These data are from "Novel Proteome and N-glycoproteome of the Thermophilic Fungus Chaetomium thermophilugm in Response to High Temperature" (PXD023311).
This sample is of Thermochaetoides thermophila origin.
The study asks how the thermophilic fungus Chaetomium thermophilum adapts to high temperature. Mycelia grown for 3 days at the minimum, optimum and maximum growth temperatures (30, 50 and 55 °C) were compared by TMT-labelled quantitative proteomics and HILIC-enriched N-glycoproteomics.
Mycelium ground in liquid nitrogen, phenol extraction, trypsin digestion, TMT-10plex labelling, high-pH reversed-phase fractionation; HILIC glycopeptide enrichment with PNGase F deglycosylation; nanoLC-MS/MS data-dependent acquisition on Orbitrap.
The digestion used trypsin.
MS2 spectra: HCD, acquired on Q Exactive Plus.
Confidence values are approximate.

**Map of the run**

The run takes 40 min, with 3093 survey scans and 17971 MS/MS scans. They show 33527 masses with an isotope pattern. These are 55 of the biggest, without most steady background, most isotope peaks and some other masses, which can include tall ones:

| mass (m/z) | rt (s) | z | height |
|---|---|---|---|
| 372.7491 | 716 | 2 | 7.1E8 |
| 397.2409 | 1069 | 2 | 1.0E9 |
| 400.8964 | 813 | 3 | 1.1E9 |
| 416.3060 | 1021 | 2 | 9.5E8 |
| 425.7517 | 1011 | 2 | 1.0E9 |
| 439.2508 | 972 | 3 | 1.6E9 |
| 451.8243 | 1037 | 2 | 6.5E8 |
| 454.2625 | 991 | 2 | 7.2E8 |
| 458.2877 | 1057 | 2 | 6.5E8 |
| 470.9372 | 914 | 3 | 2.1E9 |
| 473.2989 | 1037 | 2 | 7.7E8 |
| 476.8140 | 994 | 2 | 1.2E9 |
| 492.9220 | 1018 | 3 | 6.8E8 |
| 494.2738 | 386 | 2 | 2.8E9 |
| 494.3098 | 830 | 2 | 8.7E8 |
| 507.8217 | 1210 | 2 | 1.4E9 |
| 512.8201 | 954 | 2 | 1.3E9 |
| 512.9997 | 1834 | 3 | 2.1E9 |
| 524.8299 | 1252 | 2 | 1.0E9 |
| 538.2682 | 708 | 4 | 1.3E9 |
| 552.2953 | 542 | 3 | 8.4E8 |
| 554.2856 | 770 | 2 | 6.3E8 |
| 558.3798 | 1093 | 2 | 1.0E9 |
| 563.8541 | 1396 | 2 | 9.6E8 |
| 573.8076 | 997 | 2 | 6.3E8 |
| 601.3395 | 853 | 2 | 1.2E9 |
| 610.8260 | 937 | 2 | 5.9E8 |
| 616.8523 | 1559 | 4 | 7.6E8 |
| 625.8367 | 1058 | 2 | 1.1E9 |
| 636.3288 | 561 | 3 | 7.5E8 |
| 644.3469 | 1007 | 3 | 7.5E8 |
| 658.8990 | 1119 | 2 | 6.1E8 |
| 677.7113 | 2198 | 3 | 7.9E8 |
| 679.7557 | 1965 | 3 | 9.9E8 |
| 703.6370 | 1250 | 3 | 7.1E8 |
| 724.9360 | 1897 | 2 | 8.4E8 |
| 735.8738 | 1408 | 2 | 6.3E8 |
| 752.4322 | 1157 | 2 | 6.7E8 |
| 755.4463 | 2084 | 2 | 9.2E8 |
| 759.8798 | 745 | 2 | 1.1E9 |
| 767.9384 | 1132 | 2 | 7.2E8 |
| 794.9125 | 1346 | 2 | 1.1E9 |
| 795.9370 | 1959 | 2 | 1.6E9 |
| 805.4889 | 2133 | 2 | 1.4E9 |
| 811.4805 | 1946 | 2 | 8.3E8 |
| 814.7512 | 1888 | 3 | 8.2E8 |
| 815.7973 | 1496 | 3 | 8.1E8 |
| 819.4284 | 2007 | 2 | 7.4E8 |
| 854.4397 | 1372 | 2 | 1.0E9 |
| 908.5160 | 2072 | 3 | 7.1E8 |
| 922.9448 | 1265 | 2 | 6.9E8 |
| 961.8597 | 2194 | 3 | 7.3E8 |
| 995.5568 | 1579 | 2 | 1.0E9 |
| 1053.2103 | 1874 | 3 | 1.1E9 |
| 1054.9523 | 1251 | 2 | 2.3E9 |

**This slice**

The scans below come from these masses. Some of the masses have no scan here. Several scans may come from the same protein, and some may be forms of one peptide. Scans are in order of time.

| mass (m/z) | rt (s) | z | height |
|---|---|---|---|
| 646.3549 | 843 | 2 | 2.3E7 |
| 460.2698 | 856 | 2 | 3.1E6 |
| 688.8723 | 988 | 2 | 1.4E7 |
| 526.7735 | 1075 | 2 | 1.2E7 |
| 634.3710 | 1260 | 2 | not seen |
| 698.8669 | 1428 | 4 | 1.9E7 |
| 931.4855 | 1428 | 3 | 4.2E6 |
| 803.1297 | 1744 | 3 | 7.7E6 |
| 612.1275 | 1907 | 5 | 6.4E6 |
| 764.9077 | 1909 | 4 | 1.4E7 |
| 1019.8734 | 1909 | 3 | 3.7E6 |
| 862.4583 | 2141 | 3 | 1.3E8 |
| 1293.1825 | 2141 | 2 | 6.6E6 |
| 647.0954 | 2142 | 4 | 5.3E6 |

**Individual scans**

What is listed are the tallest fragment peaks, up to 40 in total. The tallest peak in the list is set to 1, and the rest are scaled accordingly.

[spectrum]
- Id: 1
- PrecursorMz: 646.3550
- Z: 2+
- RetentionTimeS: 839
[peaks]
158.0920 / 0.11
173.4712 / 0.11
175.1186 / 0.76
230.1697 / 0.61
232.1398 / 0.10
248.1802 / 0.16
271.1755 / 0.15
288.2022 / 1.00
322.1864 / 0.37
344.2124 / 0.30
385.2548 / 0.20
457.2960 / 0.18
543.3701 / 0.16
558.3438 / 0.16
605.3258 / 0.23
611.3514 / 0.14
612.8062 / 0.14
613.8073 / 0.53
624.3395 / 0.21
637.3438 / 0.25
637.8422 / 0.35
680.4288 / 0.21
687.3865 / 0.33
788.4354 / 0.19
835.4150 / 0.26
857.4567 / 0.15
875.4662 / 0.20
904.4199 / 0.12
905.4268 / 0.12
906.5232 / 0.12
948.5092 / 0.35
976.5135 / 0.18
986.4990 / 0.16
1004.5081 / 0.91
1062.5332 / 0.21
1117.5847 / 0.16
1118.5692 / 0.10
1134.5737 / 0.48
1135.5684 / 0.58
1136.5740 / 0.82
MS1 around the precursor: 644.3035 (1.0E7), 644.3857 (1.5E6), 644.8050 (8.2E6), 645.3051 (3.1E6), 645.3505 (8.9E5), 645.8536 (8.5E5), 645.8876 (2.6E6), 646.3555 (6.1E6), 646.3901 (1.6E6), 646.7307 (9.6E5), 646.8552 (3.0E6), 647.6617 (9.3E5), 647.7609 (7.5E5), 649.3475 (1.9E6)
Ranking:
1) (+229.16)-NLTETSEIR (prob. 99%)
Protein: Fatty acid synthase subunit alpha (CTHT_0037740, G0S866, Chaetomium thermophilum)
Assigned peaks: 175.12 (y1), 288.20 (y2), 605.33 (y5), 835.42 (y7), 344.21 (b1), 457.30 (b2), 558.34 (b3), 687.39 (b4), 788.44 (b5), 875.47 (b6), 1004.51 (b7), 1117.58 (b8), 158.09 (y1-NH3), 271.18 (y2-NH3), 857.46 (b6-H2O), 986.50 (b7-H2O), 976.51 (a7), 637.34 (precursor-H2O++), 637.84 (precursor-NH3++), 230.17 (whole tag)
Likely also present: (+229.16)-ITVHPEPIR [z=2] - 385.25 (y3), 543.37 (b3), 611.35 (y5), 680.43 (b4), 906.52 (b6)

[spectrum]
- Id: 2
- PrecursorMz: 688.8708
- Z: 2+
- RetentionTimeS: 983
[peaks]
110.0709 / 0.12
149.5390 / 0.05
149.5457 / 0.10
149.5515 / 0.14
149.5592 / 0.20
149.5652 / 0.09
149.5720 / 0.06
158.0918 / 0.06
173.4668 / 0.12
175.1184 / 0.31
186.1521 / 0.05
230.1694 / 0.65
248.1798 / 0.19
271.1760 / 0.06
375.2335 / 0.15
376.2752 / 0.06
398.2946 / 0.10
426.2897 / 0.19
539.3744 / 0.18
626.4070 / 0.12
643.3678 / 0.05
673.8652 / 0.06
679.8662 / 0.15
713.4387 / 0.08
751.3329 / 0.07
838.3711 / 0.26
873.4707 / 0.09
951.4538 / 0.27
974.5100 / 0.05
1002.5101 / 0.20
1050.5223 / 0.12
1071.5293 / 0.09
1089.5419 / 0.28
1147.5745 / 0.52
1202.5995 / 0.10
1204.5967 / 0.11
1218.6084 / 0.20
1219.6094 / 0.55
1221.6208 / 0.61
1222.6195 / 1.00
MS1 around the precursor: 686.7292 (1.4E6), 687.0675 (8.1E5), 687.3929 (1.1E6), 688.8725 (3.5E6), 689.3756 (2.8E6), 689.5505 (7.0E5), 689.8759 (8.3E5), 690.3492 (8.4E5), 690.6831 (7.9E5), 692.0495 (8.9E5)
Ranking:
1) (+229.16)-PVLSSC(+57.02)ESIR (prob. 99%)
Protein: N-acetyltransferase-like protein (CTHT_0036120, G0S7A1, Chaetomium thermophilum)
Assigned peaks: 175.12 (y1), 375.23 (y3), 751.33 (y6), 838.37 (y7), 951.45 (y8), 1050.52 (y9), 426.29 (b2), 539.37 (b3), 626.41 (b4), 713.44 (b5), 873.47 (b6), 1002.51 (b7), 1089.54 (b8), 158.09 (y1-NH3), 271.18 (y2-NH3), 1071.53 (b8-H2O), 398.29 (a2), 974.51 (a7), 679.87 (precursor-H2O++), 230.17 (whole tag)

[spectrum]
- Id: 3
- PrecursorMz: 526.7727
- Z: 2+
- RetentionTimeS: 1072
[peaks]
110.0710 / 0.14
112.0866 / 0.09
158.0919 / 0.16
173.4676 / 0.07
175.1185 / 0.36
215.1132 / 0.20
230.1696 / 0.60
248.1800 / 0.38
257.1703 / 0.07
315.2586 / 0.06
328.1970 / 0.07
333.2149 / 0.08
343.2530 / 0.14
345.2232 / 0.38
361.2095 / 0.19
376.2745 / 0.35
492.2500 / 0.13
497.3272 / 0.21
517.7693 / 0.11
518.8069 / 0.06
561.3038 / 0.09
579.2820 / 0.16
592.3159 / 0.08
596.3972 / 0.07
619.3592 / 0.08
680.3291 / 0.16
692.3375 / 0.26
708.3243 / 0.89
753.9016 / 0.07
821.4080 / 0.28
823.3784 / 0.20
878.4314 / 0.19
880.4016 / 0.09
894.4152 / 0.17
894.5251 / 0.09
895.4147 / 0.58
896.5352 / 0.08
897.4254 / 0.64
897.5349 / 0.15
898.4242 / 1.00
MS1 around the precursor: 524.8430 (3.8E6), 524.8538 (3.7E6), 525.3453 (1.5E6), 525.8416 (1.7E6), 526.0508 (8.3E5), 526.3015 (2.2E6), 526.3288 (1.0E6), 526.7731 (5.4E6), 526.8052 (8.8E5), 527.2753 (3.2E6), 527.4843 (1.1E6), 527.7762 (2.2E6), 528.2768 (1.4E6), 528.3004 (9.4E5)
Ranking:
1) (+229.16)-MMSELGR (prob. 99%)
Protein: N-acetyltransferase-like protein (CTHT_0036120, G0S7A1, Chaetomium thermophilum)
Assigned peaks: 175.12 (y1), 345.22 (y3), 692.34 (y6), 361.21 (b1), 492.25 (b2), 579.28 (b3), 708.32 (b4), 821.41 (b5), 878.43 (b6), 158.09 (y1-NH3), 215.11 (y2-NH3), 328.20 (y3-NH3), 333.21 (a1), 680.33 (a4), 517.77 (precursor-H2O++), 112.09 (Imm-R-NH3), 230.17 (whole tag)

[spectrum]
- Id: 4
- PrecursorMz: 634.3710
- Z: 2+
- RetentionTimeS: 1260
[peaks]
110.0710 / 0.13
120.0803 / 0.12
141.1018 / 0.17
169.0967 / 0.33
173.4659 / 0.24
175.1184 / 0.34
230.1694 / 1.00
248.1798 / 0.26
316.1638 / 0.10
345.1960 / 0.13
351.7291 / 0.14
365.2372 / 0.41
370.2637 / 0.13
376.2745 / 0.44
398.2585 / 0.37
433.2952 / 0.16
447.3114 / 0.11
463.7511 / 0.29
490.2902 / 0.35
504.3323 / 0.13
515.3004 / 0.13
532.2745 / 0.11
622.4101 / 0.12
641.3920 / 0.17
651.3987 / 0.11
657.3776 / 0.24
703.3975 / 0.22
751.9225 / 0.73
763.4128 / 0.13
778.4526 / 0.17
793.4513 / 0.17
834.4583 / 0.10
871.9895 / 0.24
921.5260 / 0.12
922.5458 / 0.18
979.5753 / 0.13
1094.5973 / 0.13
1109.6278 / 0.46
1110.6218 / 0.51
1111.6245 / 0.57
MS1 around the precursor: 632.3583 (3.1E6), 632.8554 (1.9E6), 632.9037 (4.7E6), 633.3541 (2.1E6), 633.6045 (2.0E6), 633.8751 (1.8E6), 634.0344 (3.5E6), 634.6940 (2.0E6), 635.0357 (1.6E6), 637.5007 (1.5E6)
Ranking:
1) (+229.16)-DGLTFAGK(+229.16) isolated at M+1 (prob. 90%)
Protein: Fatty acid synthase subunit alpha (CTHT_0037740, G0S866, Chaetomium thermophilum)
Assigned peaks: 376.27 (y1), 433.30 (y2), 504.33 (y3), 651.40 (y4), 922.55 (y7), 345.20 (b1), 515.30 (b3), 763.41 (b5), 834.46 (b6), 120.08 (Imm-F), 230.17 (whole tag)

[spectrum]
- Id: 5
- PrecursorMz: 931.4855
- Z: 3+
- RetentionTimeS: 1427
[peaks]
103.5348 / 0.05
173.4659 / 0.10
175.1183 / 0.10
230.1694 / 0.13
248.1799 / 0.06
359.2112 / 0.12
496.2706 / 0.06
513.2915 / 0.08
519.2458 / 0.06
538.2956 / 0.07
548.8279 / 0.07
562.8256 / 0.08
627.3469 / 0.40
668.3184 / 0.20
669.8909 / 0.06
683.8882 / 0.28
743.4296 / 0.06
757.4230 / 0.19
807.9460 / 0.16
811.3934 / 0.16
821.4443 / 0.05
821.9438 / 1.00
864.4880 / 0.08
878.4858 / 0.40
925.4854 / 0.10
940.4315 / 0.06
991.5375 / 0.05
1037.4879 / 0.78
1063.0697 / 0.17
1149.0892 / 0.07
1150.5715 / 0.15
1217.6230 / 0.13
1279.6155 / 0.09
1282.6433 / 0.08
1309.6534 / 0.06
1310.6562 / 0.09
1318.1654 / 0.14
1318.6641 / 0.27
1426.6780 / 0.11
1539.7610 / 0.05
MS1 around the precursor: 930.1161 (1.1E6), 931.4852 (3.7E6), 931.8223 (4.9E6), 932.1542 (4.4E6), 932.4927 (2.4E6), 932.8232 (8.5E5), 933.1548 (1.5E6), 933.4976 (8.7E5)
Ranking:
1) (+229.16)-EHGDK(+229.16)VEIFEIPESGEYTVR (prob. 99%)
Protein: Fatty acid synthase subunit alpha (CTHT_0037740, G0S866, Chaetomium thermophilum)
Assigned peaks: 175.12 (y1), 538.30 (y4), 811.39 (y7), 940.43 (y8), 1037.49 (y9), 519.25 (y9++), 1150.57 (y10), 1279.62 (y11), 1426.68 (y12), 1539.76 (y13), 1063.07 (y16++), 1149.09 (y18++), 1217.62 (y19++), 359.21 (b1), 496.27 (b2), 668.32 (b4), 513.29 (b5++), 562.83 (b6++), 627.35 (b7++), 683.89 (b8++), 757.42 (b9++), 821.94 (b10++), 878.49 (b11++), 991.54 (b13++), 925.49 (precursor-H2O+++), 230.17 (whole tag)

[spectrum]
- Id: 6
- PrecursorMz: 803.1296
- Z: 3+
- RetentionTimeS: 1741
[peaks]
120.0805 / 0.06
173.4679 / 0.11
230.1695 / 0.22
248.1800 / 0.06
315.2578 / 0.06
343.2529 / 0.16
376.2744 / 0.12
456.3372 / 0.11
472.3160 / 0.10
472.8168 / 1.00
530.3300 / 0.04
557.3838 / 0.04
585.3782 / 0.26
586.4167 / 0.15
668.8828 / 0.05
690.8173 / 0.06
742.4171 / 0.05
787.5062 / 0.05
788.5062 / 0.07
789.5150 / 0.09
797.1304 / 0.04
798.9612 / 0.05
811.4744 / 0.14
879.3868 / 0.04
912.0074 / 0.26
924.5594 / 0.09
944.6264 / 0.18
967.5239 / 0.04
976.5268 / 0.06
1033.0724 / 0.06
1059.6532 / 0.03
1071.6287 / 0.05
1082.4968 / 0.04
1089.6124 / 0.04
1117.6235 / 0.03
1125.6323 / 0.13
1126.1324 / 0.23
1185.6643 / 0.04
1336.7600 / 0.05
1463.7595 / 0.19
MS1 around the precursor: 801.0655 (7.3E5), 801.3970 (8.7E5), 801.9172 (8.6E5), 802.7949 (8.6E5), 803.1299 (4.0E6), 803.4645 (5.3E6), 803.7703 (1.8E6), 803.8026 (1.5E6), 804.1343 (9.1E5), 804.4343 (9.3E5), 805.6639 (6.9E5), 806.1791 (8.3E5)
Ranking:
1) (+229.16)-LIEPELFGGYDPNK(+229.16)K(+229.16) (prob. 99%)
Protein: Fatty acid synthase subunit alpha (CTHT_0037740, G0S866, Chaetomium thermophilum)
Assigned peaks: 376.27 (y1), 944.63 (y4), 472.82 (y4++), 1059.65 (y5), 530.33 (y5++), 1336.76 (y8), 668.88 (y8++), 742.42 (y9++), 798.96 (y10++), 912.01 (y12++), 976.53 (y13++), 1033.07 (y14++), 343.25 (b1), 456.34 (b2), 585.38 (b3), 811.47 (b5), 924.56 (b6), 1071.63 (b7), 1185.66 (b9), 1463.76 (b11), 967.52 (y13-H2O++), 315.26 (a1), 557.38 (a3), 797.13 (precursor-H2O+++), 120.08 (Imm-F), 230.17 (whole tag)

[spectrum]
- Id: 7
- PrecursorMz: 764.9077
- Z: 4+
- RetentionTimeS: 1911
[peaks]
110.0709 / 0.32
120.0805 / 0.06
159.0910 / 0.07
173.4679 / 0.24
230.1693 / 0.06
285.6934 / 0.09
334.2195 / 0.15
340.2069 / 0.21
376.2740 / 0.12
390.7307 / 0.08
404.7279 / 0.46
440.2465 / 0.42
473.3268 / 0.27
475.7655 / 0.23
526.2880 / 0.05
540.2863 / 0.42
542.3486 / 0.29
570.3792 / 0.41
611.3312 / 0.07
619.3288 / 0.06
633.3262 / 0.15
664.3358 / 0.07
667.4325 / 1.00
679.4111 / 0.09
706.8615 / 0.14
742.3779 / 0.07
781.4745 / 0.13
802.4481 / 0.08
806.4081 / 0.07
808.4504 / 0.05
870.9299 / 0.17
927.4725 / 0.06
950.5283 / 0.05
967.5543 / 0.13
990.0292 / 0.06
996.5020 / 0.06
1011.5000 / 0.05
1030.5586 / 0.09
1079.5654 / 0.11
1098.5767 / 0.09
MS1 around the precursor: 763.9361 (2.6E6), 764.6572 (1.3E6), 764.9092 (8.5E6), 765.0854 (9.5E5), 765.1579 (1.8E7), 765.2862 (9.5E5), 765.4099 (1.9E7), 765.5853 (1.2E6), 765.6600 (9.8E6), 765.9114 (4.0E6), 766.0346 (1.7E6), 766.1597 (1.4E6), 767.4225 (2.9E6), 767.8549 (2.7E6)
Ranking:
1) (+229.16)-IAQHEAAEWFAQEIHVWNPPPK(+229.16) (prob. 99%)
Protein: N-acetyltransferase-like protein (CTHT_0036120, G0S7A1, Chaetomium thermophilum)
Assigned peaks: 376.27 (y1), 473.33 (y2), 570.38 (y3), 285.69 (y3++), 667.43 (y4), 334.22 (y4++), 781.47 (y5), 967.55 (y6), 542.35 (b3), 679.41 (b4), 340.21 (b4++), 808.45 (b5), 404.73 (b5++), 440.25 (b6++), 950.53 (b7), 475.77 (b7++), 1079.57 (b8), 540.29 (b8++), 633.33 (b9++), 706.86 (b10++), 742.38 (b11++), 806.41 (b12++), 870.93 (b13++), 927.47 (b14++), 664.34 (b15+++), 110.07 (Imm-H), 120.08 (Imm-F), 159.09 (Imm-W), 230.17 (whole tag)

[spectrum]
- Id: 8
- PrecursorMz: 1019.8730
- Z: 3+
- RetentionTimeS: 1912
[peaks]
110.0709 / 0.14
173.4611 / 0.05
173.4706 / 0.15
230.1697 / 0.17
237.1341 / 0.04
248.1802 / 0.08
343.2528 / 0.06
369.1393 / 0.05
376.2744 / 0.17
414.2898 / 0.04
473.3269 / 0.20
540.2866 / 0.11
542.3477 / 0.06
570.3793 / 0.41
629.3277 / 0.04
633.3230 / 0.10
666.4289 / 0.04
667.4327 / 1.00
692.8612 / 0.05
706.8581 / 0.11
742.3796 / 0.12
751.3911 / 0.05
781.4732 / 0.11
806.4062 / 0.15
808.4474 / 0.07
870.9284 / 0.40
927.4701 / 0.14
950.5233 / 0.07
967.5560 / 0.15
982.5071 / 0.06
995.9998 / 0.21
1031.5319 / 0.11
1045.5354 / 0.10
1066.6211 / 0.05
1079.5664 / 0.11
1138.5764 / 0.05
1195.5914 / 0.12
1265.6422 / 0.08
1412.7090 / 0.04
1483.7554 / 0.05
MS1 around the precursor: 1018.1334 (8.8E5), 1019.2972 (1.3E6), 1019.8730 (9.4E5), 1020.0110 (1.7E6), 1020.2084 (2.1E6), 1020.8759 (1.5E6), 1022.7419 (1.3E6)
Ranking:
1) (+229.16)-IAQHEAAEWFAQEIHVWNPPPK(+229.16) isolated at M+1 (prob. 99%)
Protein: N-acetyltransferase-like protein (CTHT_0036120, G0S7A1, Chaetomium thermophilum)
Assigned peaks: 376.27 (y1), 473.33 (y2), 570.38 (y3), 667.43 (y4), 781.47 (y5), 967.56 (y6), 1066.62 (y7), 343.25 (b1), 414.29 (b2), 542.35 (b3), 808.45 (b5), 950.52 (b7), 1079.57 (b8), 540.29 (b8++), 1265.64 (b9), 633.32 (b9++), 1412.71 (b10), 706.86 (b10++), 1483.76 (b11), 742.38 (b11++), 806.41 (b12++), 870.93 (b13++), 927.47 (b14++), 996.00 (b15++), 1045.54 (b16++), 1138.58 (b17++), 1195.59 (b18++), 237.13 (HV internal), 110.07 (Imm-H), 230.17 (whole tag)

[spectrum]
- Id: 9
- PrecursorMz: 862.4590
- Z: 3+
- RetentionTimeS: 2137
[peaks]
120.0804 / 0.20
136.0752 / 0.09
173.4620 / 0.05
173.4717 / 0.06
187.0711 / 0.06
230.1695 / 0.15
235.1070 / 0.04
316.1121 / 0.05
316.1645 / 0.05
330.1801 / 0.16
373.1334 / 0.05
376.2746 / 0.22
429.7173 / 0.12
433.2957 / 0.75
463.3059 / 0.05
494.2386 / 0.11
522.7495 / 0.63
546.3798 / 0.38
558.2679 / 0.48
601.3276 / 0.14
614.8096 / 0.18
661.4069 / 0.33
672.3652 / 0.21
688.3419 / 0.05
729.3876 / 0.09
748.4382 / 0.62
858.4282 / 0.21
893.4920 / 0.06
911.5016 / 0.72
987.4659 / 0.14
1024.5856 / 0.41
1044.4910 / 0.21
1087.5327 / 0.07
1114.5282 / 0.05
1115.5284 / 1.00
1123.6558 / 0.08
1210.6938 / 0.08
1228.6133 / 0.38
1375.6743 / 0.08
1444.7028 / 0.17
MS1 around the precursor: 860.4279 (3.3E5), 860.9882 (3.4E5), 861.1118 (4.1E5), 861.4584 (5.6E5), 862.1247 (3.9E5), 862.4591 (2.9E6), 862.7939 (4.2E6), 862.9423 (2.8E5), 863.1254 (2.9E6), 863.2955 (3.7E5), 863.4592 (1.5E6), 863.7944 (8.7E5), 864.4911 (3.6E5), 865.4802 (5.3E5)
Ranking:
1) (+229.16)-GWQAGEEGALFSVLYSDIGK(+229.16) (prob. 99%)
Protein: N-acetyltransferase-like protein (CTHT_0036120, G0S7A1, Chaetomium thermophilum)
Assigned peaks: 376.27 (y1), 433.30 (y2), 546.38 (y3), 661.41 (y4), 748.44 (y5), 911.50 (y6), 1024.59 (y7), 1123.66 (y8), 1210.69 (y9), 601.33 (b3), 672.37 (b4), 729.39 (b5), 858.43 (b6), 987.47 (b7), 1044.49 (b8), 1115.53 (b9), 1228.61 (b10), 1375.67 (b11), 893.49 (y6-H2O), 1444.70 (b12-H2O), 1087.53 (a9), 187.07 (GE internal), 235.11 (FS internal), 316.11 (GEE internal), 373.13 (GEEG internal), 120.08 (Imm-F), 136.08 (Imm-Y), 230.17 (whole tag)

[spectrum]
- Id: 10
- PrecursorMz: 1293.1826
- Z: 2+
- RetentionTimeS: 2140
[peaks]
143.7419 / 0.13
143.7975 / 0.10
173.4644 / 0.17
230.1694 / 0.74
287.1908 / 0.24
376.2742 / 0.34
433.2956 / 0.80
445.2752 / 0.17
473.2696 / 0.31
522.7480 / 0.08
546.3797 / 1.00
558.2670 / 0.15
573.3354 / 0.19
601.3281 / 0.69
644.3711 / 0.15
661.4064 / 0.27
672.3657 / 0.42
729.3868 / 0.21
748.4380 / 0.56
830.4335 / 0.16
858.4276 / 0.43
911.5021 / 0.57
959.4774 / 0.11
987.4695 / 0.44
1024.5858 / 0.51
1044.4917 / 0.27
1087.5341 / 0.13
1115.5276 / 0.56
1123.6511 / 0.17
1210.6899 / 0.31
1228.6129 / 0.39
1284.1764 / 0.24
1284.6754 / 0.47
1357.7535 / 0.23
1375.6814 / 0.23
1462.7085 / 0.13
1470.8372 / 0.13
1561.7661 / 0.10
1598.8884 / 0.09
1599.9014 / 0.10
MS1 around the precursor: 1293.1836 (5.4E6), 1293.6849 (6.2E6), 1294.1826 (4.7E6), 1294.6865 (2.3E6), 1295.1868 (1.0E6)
Same neutral mass as scan 9, at another charge and at about the same time. Recurring here: that scan's y2, y3, y4, y5, y6, y7, y8 and y9.
Ranking:
1) (+229.16)-GWQAGEEGALFSVLYSDIGK(+229.16) (prob. 99%)
Protein: N-acetyltransferase-like protein (CTHT_0036120, G0S7A1, Chaetomium thermophilum)
Assigned peaks: 376.27 (y1), 433.30 (y2), 546.38 (y3), 661.41 (y4), 748.44 (y5), 911.50 (y6), 1024.59 (y7), 1123.65 (y8), 1210.69 (y9), 1357.75 (y10), 1470.84 (y11), 1598.89 (y13), 287.19 (b1), 473.27 (b2), 601.33 (b3), 672.37 (b4), 729.39 (b5), 858.43 (b6), 987.47 (b7), 1044.49 (b8), 1115.53 (b9), 1228.61 (b10), 1375.68 (b11), 1462.71 (b12), 445.28 (a2), 573.34 (a3), 644.37 (a4), 830.43 (a6), 959.48 (a7), 1087.53 (a9), 1284.18 (precursor-H2O++), 1284.68 (precursor-NH3++), 230.17 (whole tag), 1599.90 (y13 isotope)

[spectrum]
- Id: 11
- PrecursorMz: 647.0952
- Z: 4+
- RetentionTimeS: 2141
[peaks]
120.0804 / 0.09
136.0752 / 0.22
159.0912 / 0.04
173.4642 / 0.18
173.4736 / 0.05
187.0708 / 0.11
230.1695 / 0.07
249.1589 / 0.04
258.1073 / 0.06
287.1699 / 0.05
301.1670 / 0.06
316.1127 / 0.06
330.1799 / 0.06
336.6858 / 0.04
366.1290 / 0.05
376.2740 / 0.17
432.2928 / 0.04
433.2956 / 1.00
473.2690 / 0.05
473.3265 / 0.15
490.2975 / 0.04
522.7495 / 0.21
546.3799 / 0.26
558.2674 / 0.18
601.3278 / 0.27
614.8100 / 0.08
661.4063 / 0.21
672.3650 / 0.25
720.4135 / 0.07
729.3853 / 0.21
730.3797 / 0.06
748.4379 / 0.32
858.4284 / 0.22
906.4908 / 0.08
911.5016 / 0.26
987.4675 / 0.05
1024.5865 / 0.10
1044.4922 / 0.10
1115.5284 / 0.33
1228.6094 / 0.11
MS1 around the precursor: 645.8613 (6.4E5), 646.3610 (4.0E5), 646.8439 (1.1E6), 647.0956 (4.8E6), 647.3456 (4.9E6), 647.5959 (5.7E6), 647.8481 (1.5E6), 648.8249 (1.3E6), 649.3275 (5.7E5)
Same neutral mass as scan 10, in a different charge state and at about the same time. The peaks in common include scan 10's b10, y1, y2, y3, y4, y5, y6 and y7.
Ranking:
1) (+229.16)-GWQAGEEGALFSVLYSDIGK(+229.16) (prob. 99%)
Protein: N-acetyltransferase-like protein (CTHT_0036120, G0S7A1, Chaetomium thermophilum)
Assigned peaks: 376.27 (y1), 433.30 (y2), 546.38 (y3), 661.41 (y4), 748.44 (y5), 911.50 (y6), 1024.59 (y7), 473.27 (b2), 601.33 (b3), 672.37 (b4), 729.39 (b5), 858.43 (b6), 987.47 (b7), 1044.49 (b8), 1115.53 (b9), 1228.61 (b10), 187.07 (GE internal), 258.11 (AGE internal), 316.11 (GEE internal), 366.13 (YSD internal), 120.08 (Imm-F), 136.08 (Imm-Y), 159.09 (Imm-W), 230.17 (whole tag)

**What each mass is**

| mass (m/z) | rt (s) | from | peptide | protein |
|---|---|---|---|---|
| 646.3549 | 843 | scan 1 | (+229.16)-NLTETSEIR | Fatty acid synthase subunit alpha (G0S866) |
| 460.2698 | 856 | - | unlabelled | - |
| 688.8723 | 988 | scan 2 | (+229.16)-PVLSSC(+57.02)ESIR | N-acetyltransferase-like protein (G0S7A1) |
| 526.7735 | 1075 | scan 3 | (+229.16)-MMSELGR | N-acetyltransferase-like protein (G0S7A1) |
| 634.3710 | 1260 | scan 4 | (+229.16)-DGLTFAGK(+229.16) isolated at M+1 | Fatty acid synthase subunit alpha (G0S866) |
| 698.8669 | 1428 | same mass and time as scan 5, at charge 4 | (+229.16)-EHGDK(+229.16)VEIFEIPESGEYTVR | Fatty acid synthase subunit alpha (G0S866) |
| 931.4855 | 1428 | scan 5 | (+229.16)-EHGDK(+229.16)VEIFEIPESGEYTVR | Fatty acid synthase subunit alpha (G0S866) |
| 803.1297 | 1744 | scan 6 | (+229.16)-LIEPELFGGYDPNK(+229.16)K(+229.16) | Fatty acid synthase subunit alpha (G0S866) |
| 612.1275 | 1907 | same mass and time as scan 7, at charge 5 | (+229.16)-IAQHEAAEWFAQEIHVWNPPPK(+229.16) | N-acetyltransferase-like protein (G0S7A1) |
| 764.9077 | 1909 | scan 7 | (+229.16)-IAQHEAAEWFAQEIHVWNPPPK(+229.16) | N-acetyltransferase-like protein (G0S7A1) |
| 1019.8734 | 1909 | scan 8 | (+229.16)-IAQHEAAEWFAQEIHVWNPPPK(+229.16) isolated at M+1 | N-acetyltransferase-like protein (G0S7A1) |
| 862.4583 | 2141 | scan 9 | (+229.16)-GWQAGEEGALFSVLYSDIGK(+229.16) | N-acetyltransferase-like protein (G0S7A1) |
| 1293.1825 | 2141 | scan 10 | (+229.16)-GWQAGEEGALFSVLYSDIGK(+229.16) | N-acetyltransferase-like protein (G0S7A1) |
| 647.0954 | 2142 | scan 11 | (+229.16)-GWQAGEEGALFSVLYSDIGK(+229.16) | N-acetyltransferase-like protein (G0S7A1) |

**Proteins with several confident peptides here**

- Scans 1, 4, 5 and 6: 4 peptides of Fatty acid synthase subunit alpha (CTHT_0037740, G0S866, Chaetomium thermophilum). These scans cover residues 641-648, 916-924, 1075-1089 and 1117-1136 of its 1865 residues.
- Scans 2, 3, 7, 8, 9, 10 and 11: 4 peptides of N-acetyltransferase-like protein (CTHT_0036120, G0S7A1, Chaetomium thermophilum). These scans cover residues 110-119, 156-162, 166-185 and 338-359 of its 406 residues.